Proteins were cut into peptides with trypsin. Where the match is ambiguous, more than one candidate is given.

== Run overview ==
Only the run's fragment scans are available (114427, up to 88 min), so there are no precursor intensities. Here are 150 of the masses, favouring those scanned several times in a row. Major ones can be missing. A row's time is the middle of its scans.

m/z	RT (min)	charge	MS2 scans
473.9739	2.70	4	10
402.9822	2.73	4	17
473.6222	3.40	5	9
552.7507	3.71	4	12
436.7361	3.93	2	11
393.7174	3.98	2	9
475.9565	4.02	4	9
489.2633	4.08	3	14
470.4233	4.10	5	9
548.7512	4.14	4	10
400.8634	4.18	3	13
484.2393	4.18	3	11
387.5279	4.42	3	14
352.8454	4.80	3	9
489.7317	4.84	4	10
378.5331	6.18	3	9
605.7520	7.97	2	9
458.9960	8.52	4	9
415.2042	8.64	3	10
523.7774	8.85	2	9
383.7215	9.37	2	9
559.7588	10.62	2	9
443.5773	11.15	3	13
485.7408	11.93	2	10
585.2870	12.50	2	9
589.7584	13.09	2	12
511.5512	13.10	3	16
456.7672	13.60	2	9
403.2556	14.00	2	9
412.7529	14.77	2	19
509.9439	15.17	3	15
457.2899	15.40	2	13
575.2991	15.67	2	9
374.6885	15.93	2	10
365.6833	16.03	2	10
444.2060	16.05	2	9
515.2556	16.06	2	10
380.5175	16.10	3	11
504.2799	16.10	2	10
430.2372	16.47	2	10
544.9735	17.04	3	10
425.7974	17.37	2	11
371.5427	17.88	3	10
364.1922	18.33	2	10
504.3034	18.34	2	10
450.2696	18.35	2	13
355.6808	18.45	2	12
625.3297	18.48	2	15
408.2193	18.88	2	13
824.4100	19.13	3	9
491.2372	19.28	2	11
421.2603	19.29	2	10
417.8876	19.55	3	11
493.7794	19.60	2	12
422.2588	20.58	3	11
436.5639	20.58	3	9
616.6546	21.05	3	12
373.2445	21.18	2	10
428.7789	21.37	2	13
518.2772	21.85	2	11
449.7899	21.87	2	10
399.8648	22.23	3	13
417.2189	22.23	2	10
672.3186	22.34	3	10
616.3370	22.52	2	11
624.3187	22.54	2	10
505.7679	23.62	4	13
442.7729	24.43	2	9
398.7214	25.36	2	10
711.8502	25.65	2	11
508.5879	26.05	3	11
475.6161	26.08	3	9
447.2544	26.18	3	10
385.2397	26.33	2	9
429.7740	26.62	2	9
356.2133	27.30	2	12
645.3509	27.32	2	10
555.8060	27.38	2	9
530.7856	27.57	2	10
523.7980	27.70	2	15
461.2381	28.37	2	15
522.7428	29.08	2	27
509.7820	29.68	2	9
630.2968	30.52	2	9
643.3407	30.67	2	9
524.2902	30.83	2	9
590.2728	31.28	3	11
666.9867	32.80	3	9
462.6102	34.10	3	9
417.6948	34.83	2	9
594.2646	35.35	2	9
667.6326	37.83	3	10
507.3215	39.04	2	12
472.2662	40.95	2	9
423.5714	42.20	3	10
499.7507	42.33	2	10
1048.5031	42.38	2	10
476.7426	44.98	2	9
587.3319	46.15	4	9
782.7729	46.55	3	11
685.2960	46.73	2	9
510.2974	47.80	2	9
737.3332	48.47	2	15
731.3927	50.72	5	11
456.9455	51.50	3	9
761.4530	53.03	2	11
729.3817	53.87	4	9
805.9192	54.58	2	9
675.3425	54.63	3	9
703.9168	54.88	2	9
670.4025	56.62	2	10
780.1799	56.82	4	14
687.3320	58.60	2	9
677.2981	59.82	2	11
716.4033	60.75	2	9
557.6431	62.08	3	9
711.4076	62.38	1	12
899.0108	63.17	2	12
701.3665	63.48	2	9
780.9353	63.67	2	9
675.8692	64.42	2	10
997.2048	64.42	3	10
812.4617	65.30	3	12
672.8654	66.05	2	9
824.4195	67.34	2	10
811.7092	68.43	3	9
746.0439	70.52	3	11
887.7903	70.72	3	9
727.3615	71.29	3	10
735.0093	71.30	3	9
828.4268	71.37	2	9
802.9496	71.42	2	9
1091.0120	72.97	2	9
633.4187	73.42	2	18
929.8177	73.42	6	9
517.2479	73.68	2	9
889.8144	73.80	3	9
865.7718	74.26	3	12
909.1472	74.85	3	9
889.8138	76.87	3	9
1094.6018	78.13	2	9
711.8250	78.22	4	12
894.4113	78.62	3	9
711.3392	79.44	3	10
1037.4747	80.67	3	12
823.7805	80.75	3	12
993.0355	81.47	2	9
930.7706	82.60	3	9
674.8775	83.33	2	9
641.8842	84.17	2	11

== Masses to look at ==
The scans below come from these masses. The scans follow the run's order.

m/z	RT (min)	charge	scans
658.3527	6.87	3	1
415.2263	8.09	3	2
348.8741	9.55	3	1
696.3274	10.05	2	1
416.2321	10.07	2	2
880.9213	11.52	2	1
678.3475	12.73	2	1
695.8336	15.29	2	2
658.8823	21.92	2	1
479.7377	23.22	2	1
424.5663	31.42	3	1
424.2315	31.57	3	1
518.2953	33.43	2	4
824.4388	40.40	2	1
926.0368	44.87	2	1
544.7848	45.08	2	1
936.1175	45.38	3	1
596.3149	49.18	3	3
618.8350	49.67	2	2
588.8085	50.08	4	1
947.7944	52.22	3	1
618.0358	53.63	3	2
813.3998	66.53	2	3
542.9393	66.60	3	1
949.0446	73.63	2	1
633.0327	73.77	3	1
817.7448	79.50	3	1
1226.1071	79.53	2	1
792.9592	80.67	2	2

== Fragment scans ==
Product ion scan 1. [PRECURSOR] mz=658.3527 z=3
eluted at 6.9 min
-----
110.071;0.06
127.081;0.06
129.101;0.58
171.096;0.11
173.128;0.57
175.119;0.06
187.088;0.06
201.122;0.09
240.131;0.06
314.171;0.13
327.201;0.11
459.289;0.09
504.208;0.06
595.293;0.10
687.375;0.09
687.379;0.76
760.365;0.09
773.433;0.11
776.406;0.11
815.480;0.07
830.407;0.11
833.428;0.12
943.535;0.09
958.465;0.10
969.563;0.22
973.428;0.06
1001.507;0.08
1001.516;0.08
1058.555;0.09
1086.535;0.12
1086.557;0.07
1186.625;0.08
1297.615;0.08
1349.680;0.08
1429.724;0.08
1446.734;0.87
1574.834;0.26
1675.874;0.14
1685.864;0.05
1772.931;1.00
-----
Proposed sequence: SIPTKPYQDQKPGTSGLR
Confidence in the match: 0.99
Could also be: none
Annotation:
173.128: a2
175.119: y1
201.122: b2
327.201: PTK internal
504.208: PYQD internal
687.379: y7
760.365: PYQDQK internal
815.480: y8
943.535: y9
1058.555: y10
1186.625: y11
1349.680: y12
1429.724: y13-NH3
1446.734: y13
1574.834: y14
1675.874: y15
1685.864: b16
1772.931: y16

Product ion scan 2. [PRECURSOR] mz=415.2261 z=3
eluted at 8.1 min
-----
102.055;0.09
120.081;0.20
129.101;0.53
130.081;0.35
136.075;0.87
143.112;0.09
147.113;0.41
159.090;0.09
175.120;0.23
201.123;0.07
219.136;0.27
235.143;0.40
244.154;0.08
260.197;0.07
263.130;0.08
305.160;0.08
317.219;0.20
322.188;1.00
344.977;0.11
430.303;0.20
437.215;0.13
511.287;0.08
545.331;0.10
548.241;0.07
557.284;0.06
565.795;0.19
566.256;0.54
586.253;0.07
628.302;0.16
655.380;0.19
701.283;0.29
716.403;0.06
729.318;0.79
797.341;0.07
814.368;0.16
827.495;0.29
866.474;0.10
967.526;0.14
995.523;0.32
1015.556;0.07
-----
Proposed sequence: LN(deam)RENADIGLK
Confidence in the match: 0.55
Could also be: LNREN(deam)ADIGLK (prob. 0.40)
Annotation, assuming the first:
102.055: Imm-E
147.113: y1
201.123: a2
260.197: y2
317.219: y3
430.303: y4
545.331: y5
557.284: y10-NH3++
565.795: y10++
628.302: b5
797.341: b7-NH3
814.368: b7
1015.556: y9

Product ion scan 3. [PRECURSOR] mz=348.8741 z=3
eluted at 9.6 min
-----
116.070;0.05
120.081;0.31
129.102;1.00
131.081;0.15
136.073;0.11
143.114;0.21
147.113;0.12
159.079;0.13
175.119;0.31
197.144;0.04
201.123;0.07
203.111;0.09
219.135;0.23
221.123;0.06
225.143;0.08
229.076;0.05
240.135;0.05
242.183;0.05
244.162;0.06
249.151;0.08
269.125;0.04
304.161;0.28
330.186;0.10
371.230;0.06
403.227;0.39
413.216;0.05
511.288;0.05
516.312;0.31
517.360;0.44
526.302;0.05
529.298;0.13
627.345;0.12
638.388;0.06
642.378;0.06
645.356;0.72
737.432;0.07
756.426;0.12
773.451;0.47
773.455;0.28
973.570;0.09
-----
Proposed sequence: ASIKEIVER
Confidence in the match: 0.99
Could also be: none
Annotation:
131.081: a2
159.079: b2
175.119: y1
201.123: SI internal
244.162: a3
304.161: y2
371.230: b7++
403.227: y3
511.288: b5-H2O
516.312: y4
529.298: b5
627.345: y5-H2O
642.378: b6
645.356: y5
756.426: y6-NH3
773.451: y6
973.570: y8

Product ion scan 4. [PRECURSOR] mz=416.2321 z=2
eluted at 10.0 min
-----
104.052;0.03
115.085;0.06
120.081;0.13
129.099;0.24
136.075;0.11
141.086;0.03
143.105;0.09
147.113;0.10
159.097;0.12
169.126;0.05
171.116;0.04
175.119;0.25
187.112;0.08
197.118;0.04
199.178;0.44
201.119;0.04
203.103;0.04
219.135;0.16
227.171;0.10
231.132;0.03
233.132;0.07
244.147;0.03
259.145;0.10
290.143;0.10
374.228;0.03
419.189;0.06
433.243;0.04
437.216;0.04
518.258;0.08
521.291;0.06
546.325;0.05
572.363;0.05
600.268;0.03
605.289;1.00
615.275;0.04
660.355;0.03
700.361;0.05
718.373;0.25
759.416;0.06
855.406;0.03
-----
Proposed sequence: LLSVEDR
Confidence in the match: 0.99
Could also be: none
Annotation:
175.119: y1
199.178: a2
290.143: y2
419.189: y3
518.258: y4
605.289: y5
700.361: y6-H2O
718.373: y6

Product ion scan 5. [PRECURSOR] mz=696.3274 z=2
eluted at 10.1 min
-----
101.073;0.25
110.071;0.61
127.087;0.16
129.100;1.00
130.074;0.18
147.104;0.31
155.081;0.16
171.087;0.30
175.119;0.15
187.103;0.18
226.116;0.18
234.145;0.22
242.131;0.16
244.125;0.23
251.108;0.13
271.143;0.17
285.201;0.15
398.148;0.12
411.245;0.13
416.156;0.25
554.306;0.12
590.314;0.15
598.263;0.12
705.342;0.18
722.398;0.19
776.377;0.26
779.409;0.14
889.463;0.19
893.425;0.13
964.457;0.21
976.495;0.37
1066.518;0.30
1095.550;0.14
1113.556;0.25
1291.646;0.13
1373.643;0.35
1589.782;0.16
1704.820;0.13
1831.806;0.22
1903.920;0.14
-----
Proposed sequence: DYHSLAN(deam)NLESK
Confidence in the match: 0.95
Could also be: none
Annotation:
110.071: Imm-H
234.145: y2
398.148: b3-H2O
416.156: b3
590.314: y5
598.263: b5-H2O
705.342: y6
776.377: y7
889.463: y8
976.495: y9
1095.550: y10-H2O
1113.556: y10

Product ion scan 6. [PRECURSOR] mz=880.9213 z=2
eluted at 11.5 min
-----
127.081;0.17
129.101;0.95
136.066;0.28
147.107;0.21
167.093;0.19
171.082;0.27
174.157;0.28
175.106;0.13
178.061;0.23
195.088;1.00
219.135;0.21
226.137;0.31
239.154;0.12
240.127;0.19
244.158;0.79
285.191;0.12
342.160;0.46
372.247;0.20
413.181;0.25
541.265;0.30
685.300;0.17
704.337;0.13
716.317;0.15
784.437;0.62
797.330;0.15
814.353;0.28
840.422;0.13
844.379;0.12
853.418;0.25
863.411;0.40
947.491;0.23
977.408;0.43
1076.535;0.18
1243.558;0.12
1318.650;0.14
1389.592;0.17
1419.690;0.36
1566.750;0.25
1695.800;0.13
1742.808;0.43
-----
Proposed sequence: GHFTNQEYPWEKPK
Confidence in the match: 0.99
Could also be: none
Annotation:
129.101: y1-H2O
167.093: a2
195.088: b2
342.160: b3
413.181: PWE internal
685.300: b6
784.437: y6
797.330: b7-NH3
814.353: b7
947.491: y7
977.408: b8
1076.535: y8
1318.650: y10
1389.592: b11
1419.690: y11
1566.750: y12

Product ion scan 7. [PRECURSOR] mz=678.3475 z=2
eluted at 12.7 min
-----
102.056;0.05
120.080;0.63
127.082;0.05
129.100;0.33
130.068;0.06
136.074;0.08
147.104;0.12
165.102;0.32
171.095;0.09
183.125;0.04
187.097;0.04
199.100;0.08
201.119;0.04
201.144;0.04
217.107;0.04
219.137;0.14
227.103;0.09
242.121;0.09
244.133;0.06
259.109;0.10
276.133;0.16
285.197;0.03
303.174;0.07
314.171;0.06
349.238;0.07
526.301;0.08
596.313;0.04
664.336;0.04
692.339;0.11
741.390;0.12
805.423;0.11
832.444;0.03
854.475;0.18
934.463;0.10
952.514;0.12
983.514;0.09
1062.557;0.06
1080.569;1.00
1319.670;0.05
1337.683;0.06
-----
Proposed sequence: FQPELSQHLEK
Confidence in the match: 0.90
Could also be: none
Annotation:
102.056: Imm-E
120.080: Imm-F
227.103: PE internal
259.109: b2-NH3
276.133: b2
526.301: y4
596.313: y10-NH3++
692.339: PELSQH internal
741.390: y6
854.475: y7
983.514: y8
1080.569: y9

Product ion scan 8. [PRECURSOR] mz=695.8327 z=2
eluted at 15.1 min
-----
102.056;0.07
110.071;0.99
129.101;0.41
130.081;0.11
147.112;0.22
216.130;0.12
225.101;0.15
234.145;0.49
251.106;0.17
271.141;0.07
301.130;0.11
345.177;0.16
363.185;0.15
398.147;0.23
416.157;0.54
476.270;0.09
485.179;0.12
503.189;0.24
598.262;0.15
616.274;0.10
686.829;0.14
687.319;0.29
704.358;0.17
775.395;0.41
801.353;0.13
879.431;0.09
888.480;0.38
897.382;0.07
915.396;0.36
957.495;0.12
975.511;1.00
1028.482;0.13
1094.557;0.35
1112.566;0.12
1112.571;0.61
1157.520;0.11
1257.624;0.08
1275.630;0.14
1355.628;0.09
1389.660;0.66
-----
Compared with scan 5, this peptide measures about 0.99 Da lighter. Recurring here: scan 5's b3 and y2. Moved by the same mass: that scan's y6 to 704.358, y7 to 775.395, y8 to 888.480, y9 to 975.511, y10 to 1112.571.
Proposed sequence: DYHSLANNLESK
Confidence in the match: 0.99
Could also be: none
Annotation:
102.056: Imm-E
110.071: Imm-H
129.101: y1-H2O
147.112: y1
225.101: HS internal
234.145: y2
251.106: a2
301.130: YH internal
345.177: y3-H2O
363.185: y3
398.147: b3-H2O
416.157: b3
476.270: y4
485.179: b4-H2O
503.189: b4
598.262: b5-H2O
616.274: b5
686.829: precursor-H2O++
704.358: y6
775.395: y7
801.353: b7
888.480: y8
897.382: b8-H2O
915.396: b8
957.495: y9-H2O
975.511: y9
1028.482: b9
1094.557: y10-H2O
1112.571: y10
1157.520: b10
1257.624: y11-H2O
1275.630: y11

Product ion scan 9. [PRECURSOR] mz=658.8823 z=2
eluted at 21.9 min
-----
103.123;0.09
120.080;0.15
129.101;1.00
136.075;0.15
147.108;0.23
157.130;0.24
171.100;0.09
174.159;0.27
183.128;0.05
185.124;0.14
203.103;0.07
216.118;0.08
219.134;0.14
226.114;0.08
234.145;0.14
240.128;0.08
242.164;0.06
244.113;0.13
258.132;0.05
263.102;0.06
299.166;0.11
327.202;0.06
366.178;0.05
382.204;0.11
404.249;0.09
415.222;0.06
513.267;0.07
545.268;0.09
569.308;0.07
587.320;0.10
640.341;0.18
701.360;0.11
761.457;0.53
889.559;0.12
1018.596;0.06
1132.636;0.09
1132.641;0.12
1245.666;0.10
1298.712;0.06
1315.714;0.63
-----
Proposed sequence: ALNEKPFIGLSK
Confidence in the match: 0.99
Could also be: none
Annotation:
120.080: Imm-F
129.101: y1-H2O
234.145: y2
404.249: y4
761.457: y7
889.559: y8
1018.596: y9
1132.636: y10

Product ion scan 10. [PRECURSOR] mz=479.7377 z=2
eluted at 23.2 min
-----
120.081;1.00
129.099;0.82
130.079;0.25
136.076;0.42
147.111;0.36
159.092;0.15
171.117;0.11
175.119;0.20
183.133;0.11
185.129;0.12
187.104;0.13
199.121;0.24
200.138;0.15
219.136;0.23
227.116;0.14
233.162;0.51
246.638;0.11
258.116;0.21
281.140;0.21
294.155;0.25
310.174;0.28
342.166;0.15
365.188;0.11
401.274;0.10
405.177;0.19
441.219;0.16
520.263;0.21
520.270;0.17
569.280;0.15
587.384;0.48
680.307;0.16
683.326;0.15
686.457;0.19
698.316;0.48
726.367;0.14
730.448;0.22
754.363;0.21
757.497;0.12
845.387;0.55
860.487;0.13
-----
Proposed sequence: LFEQMYK
Confidence in the match: 0.98
Could also be: none
Annotation:
120.081: Imm-F
136.076: Imm-Y
147.111: y1
233.162: a2
310.174: y2
405.177: FEQ internal
441.219: y3
569.280: y4
680.307: y5-H2O
698.316: y5
845.387: y6
Probably co-isolated: RHPEYAVSVLLR/3 at m/z 480.61, with y1 175.119, b4 520.263, y5 587.384, b5 683.326, y6 686.457, b6 754.363, y7 757.497

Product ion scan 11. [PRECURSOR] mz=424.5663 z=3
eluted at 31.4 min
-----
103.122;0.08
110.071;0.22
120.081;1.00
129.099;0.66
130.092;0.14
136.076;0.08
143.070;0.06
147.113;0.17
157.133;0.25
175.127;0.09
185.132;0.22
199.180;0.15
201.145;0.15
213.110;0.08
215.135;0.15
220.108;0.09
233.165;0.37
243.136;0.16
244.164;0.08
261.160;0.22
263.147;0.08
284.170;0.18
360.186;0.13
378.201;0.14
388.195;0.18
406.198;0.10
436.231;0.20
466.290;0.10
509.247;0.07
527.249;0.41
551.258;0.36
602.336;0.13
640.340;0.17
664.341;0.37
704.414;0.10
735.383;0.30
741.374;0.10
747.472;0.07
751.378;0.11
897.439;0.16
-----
Proposed sequence: FLIEQLGADHK isolated at M+1
Confidence in the match: 0.99
Could also be: none
Annotation:
110.071: Imm-H
120.081: Imm-F
147.113: y1
233.165: a2
261.160: b2
284.170: y2
509.247: y5-H2O
527.249: y5
640.340: y6
751.378: y7-NH3
897.439: y8

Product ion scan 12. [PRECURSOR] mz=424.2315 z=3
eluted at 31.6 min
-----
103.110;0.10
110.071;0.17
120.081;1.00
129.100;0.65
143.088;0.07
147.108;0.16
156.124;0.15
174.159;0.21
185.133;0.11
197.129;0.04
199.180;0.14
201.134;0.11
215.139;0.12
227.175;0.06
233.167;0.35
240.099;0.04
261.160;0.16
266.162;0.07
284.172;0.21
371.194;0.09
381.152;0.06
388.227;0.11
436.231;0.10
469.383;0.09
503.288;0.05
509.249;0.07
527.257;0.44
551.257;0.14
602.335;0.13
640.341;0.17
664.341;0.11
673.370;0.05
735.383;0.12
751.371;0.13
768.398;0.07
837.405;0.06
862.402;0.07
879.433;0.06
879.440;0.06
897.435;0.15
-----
Proposed sequence: FLIEQLGADHK
Confidence in the match: 0.99
Could also be: none
Annotation:
110.071: Imm-H
120.081: Imm-F
199.180: LI-CO internal
227.175: LI internal
233.167: a2
261.160: b2
266.162: y2-H2O
284.172: y2
371.194: IEQ internal
381.152: GADH internal
503.288: b4
509.249: y5-H2O
527.257: y5
640.341: y6
751.371: y7-NH3
768.398: y7
879.433: y8-H2O
897.435: y8

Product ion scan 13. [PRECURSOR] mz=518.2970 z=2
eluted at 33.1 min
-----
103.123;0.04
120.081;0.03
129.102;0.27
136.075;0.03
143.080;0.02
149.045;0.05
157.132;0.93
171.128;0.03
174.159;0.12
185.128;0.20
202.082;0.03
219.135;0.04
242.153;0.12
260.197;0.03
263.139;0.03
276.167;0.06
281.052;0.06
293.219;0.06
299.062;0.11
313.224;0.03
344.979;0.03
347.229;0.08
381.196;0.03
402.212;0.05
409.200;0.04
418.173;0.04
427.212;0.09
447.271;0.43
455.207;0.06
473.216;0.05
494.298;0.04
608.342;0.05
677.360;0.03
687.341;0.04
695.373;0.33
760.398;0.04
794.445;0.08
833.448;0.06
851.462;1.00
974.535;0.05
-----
Proposed sequence: AIGVSNFSIK
Confidence in the match: 0.99
Could also be: none
Annotation:
120.081: Imm-F
129.102: y1-H2O
157.132: a2
185.128: b2
202.082: SN internal
242.153: b3
260.197: y2
347.229: y3
494.298: y4
608.342: y5
677.360: y6-H2O
695.373: y6
794.445: y7
833.448: y8-H2O
851.462: y8

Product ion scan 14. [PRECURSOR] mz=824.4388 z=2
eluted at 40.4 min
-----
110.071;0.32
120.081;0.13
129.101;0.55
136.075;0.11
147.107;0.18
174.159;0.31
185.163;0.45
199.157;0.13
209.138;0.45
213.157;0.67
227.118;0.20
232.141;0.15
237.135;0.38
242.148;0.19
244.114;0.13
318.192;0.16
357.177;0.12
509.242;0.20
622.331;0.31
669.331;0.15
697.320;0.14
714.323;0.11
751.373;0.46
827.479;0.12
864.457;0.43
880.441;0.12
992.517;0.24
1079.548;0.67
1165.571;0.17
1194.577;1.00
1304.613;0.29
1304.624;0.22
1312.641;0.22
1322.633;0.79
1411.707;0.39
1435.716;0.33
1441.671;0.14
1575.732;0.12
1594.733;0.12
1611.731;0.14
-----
Proposed sequence: VLIQDSQLELNYGR
Confidence in the match: 0.99
Could also be: none
Annotation:
136.075: Imm-Y
185.163: a2
213.157: b2
232.141: y2
242.148: IQ internal
357.177: IQD internal
509.242: y4
622.331: y5
751.373: y6
864.457: y7
992.517: y8
1079.548: y9
1194.577: y10
1304.624: y11-H2O
1322.633: y11
1435.716: y12
Probably co-isolated: HVVFGEVSEGFDVVK/2 at m/z 824.43, with b2 237.135, b6 669.331, y8 880.441, y11 1165.571, y12 1312.641, y13 1411.707

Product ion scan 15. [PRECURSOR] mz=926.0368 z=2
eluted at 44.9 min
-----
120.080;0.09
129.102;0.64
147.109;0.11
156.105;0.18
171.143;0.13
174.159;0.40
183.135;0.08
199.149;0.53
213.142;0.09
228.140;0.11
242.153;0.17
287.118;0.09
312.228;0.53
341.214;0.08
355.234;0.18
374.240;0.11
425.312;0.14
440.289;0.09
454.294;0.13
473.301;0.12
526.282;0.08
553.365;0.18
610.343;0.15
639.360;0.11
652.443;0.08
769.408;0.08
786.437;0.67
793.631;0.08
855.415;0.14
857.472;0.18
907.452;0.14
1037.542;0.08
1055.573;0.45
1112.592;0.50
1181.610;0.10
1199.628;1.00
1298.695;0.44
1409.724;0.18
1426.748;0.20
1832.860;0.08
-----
Proposed sequence: VVLIQVSGPTAPTDVNIK
Confidence in the match: 0.99
Could also be: none
Annotation:
129.102: y1-H2O
312.228: b3
355.234: LIQ internal
374.240: y3
425.312: b4
553.365: b5
652.443: b6
769.408: y7-NH3
786.437: y7
857.472: y8
1055.573: y10
1112.592: y11
1181.610: y12-H2O
1199.628: y12
1298.695: y13
1409.724: y14-NH3
1426.748: y14

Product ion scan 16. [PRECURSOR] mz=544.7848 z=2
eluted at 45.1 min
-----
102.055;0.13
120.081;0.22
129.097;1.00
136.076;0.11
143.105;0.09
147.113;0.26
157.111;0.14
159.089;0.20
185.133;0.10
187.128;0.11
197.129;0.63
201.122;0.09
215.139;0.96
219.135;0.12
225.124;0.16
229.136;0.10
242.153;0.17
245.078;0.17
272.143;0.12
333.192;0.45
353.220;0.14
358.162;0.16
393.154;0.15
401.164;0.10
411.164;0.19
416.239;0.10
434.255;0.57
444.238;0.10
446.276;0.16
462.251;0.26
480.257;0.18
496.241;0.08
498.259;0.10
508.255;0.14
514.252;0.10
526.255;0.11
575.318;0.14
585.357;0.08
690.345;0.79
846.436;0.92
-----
Proposed sequence: EIGVDELWK
Confidence in the match: 0.99
Could also be: none
Annotation:
102.055: a1
147.113: y1
159.089: Imm-W
215.139: a2
225.124: b2-H2O
245.078: DE internal
333.192: y2
358.162: DEL internal
401.164: GVDE internal
446.276: y3
496.241: b5-H2O
514.252: b5
575.318: y4
690.345: y5
846.436: y7

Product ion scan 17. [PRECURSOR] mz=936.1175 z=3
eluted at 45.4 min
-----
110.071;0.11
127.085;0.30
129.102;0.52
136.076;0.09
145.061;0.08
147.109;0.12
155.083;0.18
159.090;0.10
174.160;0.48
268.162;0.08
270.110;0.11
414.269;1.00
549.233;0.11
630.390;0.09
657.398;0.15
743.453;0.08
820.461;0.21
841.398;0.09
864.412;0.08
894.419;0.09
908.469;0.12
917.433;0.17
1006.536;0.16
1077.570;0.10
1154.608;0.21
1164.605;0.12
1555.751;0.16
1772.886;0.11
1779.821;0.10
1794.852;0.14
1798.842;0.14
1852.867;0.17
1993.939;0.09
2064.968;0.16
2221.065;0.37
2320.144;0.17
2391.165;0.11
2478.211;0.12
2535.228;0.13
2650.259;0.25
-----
Proposed sequence: GPN(deam)GSAVGVAAQHSQDYSAWYGSVPGLK isolated at M+2
Confidence in the match: 0.90
Could also be: none
Annotation:
110.071: Imm-H
127.085: a2
129.102: y1-H2O
136.076: Imm-Y
145.061: GS internal
155.083: b2
159.090: Imm-W
270.110: b3
414.269: y4
657.398: y7
820.461: y8
864.412: b11-H2O
1006.536: y9
1077.570: y10
1164.605: y11
1794.852: y16
1993.939: y18
2064.968: y19
2221.065: y21
2320.144: y22
2391.165: y23
2478.211: y24
2535.228: y25
2650.259: y26

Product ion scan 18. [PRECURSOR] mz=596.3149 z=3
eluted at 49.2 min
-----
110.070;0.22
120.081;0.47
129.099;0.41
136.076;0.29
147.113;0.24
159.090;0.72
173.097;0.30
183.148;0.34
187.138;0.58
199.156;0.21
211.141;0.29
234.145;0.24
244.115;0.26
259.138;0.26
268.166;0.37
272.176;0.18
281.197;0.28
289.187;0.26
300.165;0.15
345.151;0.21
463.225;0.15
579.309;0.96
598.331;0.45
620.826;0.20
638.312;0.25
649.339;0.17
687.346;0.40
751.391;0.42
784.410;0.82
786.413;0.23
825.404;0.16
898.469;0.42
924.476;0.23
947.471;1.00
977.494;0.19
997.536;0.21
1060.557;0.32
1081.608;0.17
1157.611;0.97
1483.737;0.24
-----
Proposed sequence: ATIWGTPLYWGHAVSK
Confidence in the match: 0.99
Could also be: none
Annotation:
110.070: Imm-H
136.076: Imm-Y
147.113: y1
159.090: Imm-W
234.145: y2
268.166: b3-H2O
579.309: y10++
598.331: y6
620.826: y11-H2O++
649.339: y12-H2O++
784.410: y7
947.471: y8
1060.557: y9
1157.611: y10
1483.737: y13-H2O

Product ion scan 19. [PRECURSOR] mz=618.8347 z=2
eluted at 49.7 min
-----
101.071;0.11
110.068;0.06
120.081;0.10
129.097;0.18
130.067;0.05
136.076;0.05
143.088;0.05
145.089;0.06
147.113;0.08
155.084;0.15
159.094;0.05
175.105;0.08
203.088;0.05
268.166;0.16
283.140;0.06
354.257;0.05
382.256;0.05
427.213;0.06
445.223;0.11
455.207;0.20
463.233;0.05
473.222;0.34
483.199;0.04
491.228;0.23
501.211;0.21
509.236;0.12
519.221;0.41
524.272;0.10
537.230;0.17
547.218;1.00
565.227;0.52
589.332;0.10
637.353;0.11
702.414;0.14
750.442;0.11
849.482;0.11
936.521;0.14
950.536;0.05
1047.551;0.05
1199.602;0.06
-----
Proposed sequence: ATQWLIDYVK
Confidence in the match: 0.99
Could also be: none
Annotation:
101.071: Imm-Q
136.076: Imm-Y
147.113: y1
155.084: b2-H2O
159.094: Imm-W
283.140: b3-H2O
524.272: y4
637.353: y5
750.442: y6
936.521: y7
1047.551: y8-NH3

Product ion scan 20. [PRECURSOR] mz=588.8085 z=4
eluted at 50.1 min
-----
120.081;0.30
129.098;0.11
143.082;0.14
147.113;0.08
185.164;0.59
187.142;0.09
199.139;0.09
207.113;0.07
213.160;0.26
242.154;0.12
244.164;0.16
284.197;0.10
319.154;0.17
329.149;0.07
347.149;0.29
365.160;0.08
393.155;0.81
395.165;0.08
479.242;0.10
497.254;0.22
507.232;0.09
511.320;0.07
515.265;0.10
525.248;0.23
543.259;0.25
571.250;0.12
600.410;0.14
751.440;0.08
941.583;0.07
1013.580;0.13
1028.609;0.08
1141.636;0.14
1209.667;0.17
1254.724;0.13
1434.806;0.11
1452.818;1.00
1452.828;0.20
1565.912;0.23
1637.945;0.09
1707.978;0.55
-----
Proposed sequence: unidentified

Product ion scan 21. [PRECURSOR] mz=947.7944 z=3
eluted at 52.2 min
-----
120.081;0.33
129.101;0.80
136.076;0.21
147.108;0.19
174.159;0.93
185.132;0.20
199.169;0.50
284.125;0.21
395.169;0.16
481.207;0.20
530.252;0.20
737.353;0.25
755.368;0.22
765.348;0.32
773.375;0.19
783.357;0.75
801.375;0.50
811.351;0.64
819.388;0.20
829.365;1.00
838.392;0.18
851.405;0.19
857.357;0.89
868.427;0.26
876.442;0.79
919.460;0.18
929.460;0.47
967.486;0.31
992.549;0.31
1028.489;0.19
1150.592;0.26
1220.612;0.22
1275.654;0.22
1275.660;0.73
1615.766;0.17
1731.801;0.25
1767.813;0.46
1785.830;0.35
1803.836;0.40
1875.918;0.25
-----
Proposed sequence: unassigned

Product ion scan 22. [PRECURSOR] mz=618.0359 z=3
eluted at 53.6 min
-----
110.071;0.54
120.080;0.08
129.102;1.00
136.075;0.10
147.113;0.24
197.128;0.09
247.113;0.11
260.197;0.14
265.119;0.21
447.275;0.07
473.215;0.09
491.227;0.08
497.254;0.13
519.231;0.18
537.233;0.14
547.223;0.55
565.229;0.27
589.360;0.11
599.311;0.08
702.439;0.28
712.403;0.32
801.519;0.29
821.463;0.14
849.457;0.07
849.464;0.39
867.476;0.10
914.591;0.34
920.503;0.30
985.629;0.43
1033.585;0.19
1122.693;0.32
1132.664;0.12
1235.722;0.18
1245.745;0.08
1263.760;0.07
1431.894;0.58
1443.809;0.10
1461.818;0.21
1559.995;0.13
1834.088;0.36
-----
Proposed sequence: EYKPVLHALVLESLLK
Confidence in the match: 0.99
Could also be: none
Annotation:
110.071: Imm-H
129.102: y1-H2O
136.075: Imm-Y
147.113: y1
197.128: PV internal
260.197: y2
265.119: a2
447.275: PVLH internal
589.360: y5
599.311: b5-H2O
702.439: y6
712.403: b6-H2O
801.519: y7
849.464: b7-H2O
867.476: b7
914.591: y8
920.503: b8-H2O
985.629: y9
1033.585: b9-H2O
1122.693: y10
1132.664: b10-H2O
1245.745: b11-H2O
1263.760: b11
1431.894: y13
1461.818: b13-H2O
1559.995: y14

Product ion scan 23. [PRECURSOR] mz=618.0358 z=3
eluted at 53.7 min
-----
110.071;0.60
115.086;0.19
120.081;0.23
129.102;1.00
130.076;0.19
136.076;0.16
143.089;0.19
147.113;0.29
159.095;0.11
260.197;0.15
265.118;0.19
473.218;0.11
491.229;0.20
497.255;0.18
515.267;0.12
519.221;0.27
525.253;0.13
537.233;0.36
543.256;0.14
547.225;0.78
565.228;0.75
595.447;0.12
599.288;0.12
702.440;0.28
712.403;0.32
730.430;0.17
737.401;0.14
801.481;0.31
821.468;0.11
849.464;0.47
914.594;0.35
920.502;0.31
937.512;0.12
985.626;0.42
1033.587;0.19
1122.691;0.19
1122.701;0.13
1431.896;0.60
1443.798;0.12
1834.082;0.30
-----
The same precursor as scan 22 and at about the same time. Shared peaks include scan 22's y1, y2, y6, y8, y9, y10 and y13.
Proposed sequence: EYKPVLHALVLESLLK
Confidence in the match: 0.90
Could also be: none
Annotation:
110.071: Imm-H
129.102: y1-H2O
136.076: Imm-Y
147.113: y1
260.197: y2
265.118: a2
702.440: y6
712.403: b6-H2O
849.464: b7-H2O
914.594: y8
920.502: b8-H2O
985.626: y9
1033.587: b9-H2O
1122.691: y10
1431.896: y13

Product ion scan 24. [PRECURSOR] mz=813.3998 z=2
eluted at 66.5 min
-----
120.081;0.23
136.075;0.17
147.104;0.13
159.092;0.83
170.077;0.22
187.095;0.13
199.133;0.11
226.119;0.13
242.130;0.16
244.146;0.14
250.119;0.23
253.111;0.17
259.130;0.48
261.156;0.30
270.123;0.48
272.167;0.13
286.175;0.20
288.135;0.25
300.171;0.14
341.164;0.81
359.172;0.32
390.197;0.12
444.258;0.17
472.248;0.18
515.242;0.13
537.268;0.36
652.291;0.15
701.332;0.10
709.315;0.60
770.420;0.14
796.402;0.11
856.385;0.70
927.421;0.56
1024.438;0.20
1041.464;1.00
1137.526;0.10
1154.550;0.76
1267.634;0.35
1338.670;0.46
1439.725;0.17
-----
Proposed sequence: WTALLNAFGDFENK
Confidence in the match: 0.99
Could also be: none
Annotation:
120.081: Imm-F
159.092: Imm-W
261.156: y2
270.123: b2-H2O
286.175: TAL internal
288.135: b2
341.164: b3-H2O
359.172: b3
390.197: y3
537.268: y4
652.291: y5
709.315: y6
770.420: b7
856.385: y7
927.421: y8
1024.438: y9-NH3
1041.464: y9
1137.526: y10-NH3
1154.550: y10
1267.634: y11
1338.670: y12
1439.725: y13

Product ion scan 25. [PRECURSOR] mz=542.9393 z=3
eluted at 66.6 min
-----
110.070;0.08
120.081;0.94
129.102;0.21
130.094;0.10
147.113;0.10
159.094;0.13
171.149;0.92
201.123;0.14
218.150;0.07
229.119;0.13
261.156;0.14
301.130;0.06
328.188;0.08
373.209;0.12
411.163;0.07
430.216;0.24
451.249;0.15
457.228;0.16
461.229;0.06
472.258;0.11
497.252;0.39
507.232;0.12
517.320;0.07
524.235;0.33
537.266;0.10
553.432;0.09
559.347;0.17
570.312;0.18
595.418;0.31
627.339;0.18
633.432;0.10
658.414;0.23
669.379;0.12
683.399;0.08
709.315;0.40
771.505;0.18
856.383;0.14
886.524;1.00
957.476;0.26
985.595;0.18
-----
Proposed sequence: WTALLNAFGDFENK isolated at M+1
Confidence in the match: 0.90
Could also be: none
Annotation:
120.081: Imm-F
129.102: y1-H2O
147.113: y1
159.094: Imm-W
261.156: y2
472.258: b4
537.266: y4
709.315: y6
856.383: y7
957.476: b9-NH3

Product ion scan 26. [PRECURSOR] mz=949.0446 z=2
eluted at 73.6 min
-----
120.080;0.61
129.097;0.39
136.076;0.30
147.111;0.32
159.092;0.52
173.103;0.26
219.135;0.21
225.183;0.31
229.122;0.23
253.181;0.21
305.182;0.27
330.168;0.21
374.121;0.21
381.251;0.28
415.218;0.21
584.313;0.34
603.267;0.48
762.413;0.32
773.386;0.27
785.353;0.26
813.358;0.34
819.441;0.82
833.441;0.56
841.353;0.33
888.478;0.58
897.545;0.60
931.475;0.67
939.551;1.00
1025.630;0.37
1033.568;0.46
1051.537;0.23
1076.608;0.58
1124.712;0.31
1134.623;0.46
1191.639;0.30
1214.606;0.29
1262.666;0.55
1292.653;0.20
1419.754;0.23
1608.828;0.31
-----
Proposed sequence: TAEIMNLVKPIIDNVVK
Confidence in the match: 0.90
Could also be: none
Annotation:
147.111: y1
415.218: b4
773.386: b7
897.545: y8
1025.630: y9
1124.712: y10
Probably co-isolated: IDTFGDLTTIGGAMVVTGK/2 at m/z 948.49, with y3 305.182, b3 330.168, y8 762.413, y9 819.441, y11 1033.568, y12 1134.623, y15 1419.754

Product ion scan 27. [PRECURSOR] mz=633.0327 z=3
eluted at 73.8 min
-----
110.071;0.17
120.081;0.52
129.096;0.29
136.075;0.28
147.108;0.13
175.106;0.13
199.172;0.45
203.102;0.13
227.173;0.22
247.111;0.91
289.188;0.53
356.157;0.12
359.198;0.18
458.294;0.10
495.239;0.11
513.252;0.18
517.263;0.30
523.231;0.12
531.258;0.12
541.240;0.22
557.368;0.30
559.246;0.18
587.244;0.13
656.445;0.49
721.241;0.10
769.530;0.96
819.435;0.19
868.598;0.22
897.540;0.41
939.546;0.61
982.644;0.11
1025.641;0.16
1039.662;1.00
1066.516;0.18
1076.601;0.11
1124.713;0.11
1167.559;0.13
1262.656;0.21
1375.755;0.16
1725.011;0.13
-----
Same neutral mass as scan 26, in a different charge state and at about the same time. Recurring here: scan 26's y8, y9 and y10.
Proposed sequence: TAEIMNLVKPIIDNVVK
Confidence in the match: 0.90
Could also be: none
Annotation:
897.540: y8
1025.641: y9
1124.713: y10
1725.011: y15
Probably co-isolated: LLGNVLVVVLAR/2 at m/z 633.42, with b2 227.173, y6 656.445, y7 769.530, y8 868.598, y9 982.644, y10 1039.662

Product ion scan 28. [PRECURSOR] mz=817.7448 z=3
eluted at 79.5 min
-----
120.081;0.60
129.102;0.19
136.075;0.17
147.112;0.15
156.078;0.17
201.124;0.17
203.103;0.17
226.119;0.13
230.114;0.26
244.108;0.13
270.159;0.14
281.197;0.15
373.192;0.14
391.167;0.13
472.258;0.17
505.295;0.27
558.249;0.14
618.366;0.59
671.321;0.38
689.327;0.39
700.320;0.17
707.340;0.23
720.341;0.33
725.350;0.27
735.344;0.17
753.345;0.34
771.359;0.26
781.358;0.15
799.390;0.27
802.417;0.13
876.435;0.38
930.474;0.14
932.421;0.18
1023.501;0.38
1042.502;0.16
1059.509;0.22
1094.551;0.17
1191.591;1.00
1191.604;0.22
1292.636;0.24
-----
Proposed sequence: QDFLNALQEVTPAFGVSEEDLK isolated at M+1
Confidence in the match: 0.99
Could also be: none
Annotation:
120.081: Imm-F
129.102: y1-H2O
147.112: y1
201.124: VT internal
391.167: b3
472.258: PAFGV internal
671.321: b6-H2O
689.327: b6
720.341: y6
802.417: b7
876.435: y8
930.474: b8
1023.501: y9
1042.502: b9-NH3
1059.509: b9
1094.551: y10
1191.591: y11
1292.636: y12

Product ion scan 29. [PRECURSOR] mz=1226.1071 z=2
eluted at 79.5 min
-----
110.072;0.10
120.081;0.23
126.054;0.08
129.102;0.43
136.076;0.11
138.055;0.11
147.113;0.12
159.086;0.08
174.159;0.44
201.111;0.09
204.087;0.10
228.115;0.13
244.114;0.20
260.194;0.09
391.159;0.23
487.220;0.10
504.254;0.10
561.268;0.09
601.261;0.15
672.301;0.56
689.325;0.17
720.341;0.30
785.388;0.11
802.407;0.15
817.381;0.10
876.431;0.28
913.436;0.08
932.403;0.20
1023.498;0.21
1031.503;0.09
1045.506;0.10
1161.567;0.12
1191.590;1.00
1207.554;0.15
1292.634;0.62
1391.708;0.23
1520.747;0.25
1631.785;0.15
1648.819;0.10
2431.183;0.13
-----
Proposed sequence: QDFLNALQEVTPAFGVSEEDLK isolated at M+1
Confidence in the match: 0.99
Could also be: none
Annotation:
120.081: Imm-F
129.102: y1-H2O
147.113: y1
260.194: y2
391.159: b3
487.220: b4-NH3
601.261: b5-NH3
672.301: b6-NH3
689.325: b6
720.341: y6
785.388: b7-NH3
802.407: b7
876.431: y8
913.436: b8-NH3
1023.498: y9
1161.567: y21++
1191.590: y11
1292.634: y12
1391.708: y13
1520.747: y14
1648.819: y15

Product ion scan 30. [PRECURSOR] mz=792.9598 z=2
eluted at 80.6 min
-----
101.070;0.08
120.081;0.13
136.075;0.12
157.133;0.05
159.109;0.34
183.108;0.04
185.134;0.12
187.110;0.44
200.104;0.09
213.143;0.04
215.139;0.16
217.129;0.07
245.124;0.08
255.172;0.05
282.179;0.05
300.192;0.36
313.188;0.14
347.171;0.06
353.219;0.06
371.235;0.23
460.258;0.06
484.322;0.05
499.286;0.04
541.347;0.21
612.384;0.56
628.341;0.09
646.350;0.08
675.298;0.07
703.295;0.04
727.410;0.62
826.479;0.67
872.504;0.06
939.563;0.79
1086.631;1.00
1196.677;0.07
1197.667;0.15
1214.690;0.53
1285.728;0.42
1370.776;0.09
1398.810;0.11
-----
Proposed sequence: SVLAQFLVDAGIRPV
Confidence in the match: 0.99
Could also be: none
Annotation:
101.070: Imm-Q
120.081: Imm-F
187.110: b2
200.104: AQ internal
215.139: y2
282.179: b3-H2O
300.192: b3
313.188: LAQ internal
347.171: AQF internal
353.219: b4-H2O
460.258: LAQF internal
484.322: y4
499.286: b5
541.347: y5
612.384: y6
628.341: b6-H2O
646.350: b6
727.410: y7
826.479: y8
939.563: y9
1086.631: y10
1196.677: b12-H2O
1214.690: b12
1285.728: y12
1370.776: b13
1398.810: y13

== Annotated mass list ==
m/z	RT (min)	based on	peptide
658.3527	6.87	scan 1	SIPTKPYQDQKPGTSGLR
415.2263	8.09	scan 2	LN(deam)RENADIGLK (site uncertain)
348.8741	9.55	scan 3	ASIKEIVER
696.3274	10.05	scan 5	DYHSLAN(deam)NLESK
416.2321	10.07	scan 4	LLSVEDR
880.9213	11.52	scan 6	GHFTNQEYPWEKPK
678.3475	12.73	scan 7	FQPELSQHLEK
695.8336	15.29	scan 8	DYHSLANNLESK
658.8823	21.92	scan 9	ALNEKPFIGLSK
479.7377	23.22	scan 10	LFEQMYK
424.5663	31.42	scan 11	FLIEQLGADHK isolated at M+1
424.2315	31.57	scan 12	FLIEQLGADHK
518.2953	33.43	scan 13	AIGVSNFSIK
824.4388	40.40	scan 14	VLIQDSQLELNYGR
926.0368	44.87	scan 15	VVLIQVSGPTAPTDVNIK
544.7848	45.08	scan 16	EIGVDELWK
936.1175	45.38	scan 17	GPN(deam)GSAVGVAAQHSQDYSAWYGSVPGLK isolated at M+2
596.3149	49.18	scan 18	ATIWGTPLYWGHAVSK
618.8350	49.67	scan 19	ATQWLIDYVK
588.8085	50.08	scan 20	no label
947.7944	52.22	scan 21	no label
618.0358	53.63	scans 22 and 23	EYKPVLHALVLESLLK
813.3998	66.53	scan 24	WTALLNAFGDFENK
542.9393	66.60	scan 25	WTALLNAFGDFENK isolated at M+1
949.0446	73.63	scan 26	TAEIMNLVKPIIDNVVK
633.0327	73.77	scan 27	TAEIMNLVKPIIDNVVK
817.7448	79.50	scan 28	QDFLNALQEVTPAFGVSEEDLK isolated at M+1
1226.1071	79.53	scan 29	QDFLNALQEVTPAFGVSEEDLK isolated at M+1
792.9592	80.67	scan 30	SVLAQFLVDAGIRPV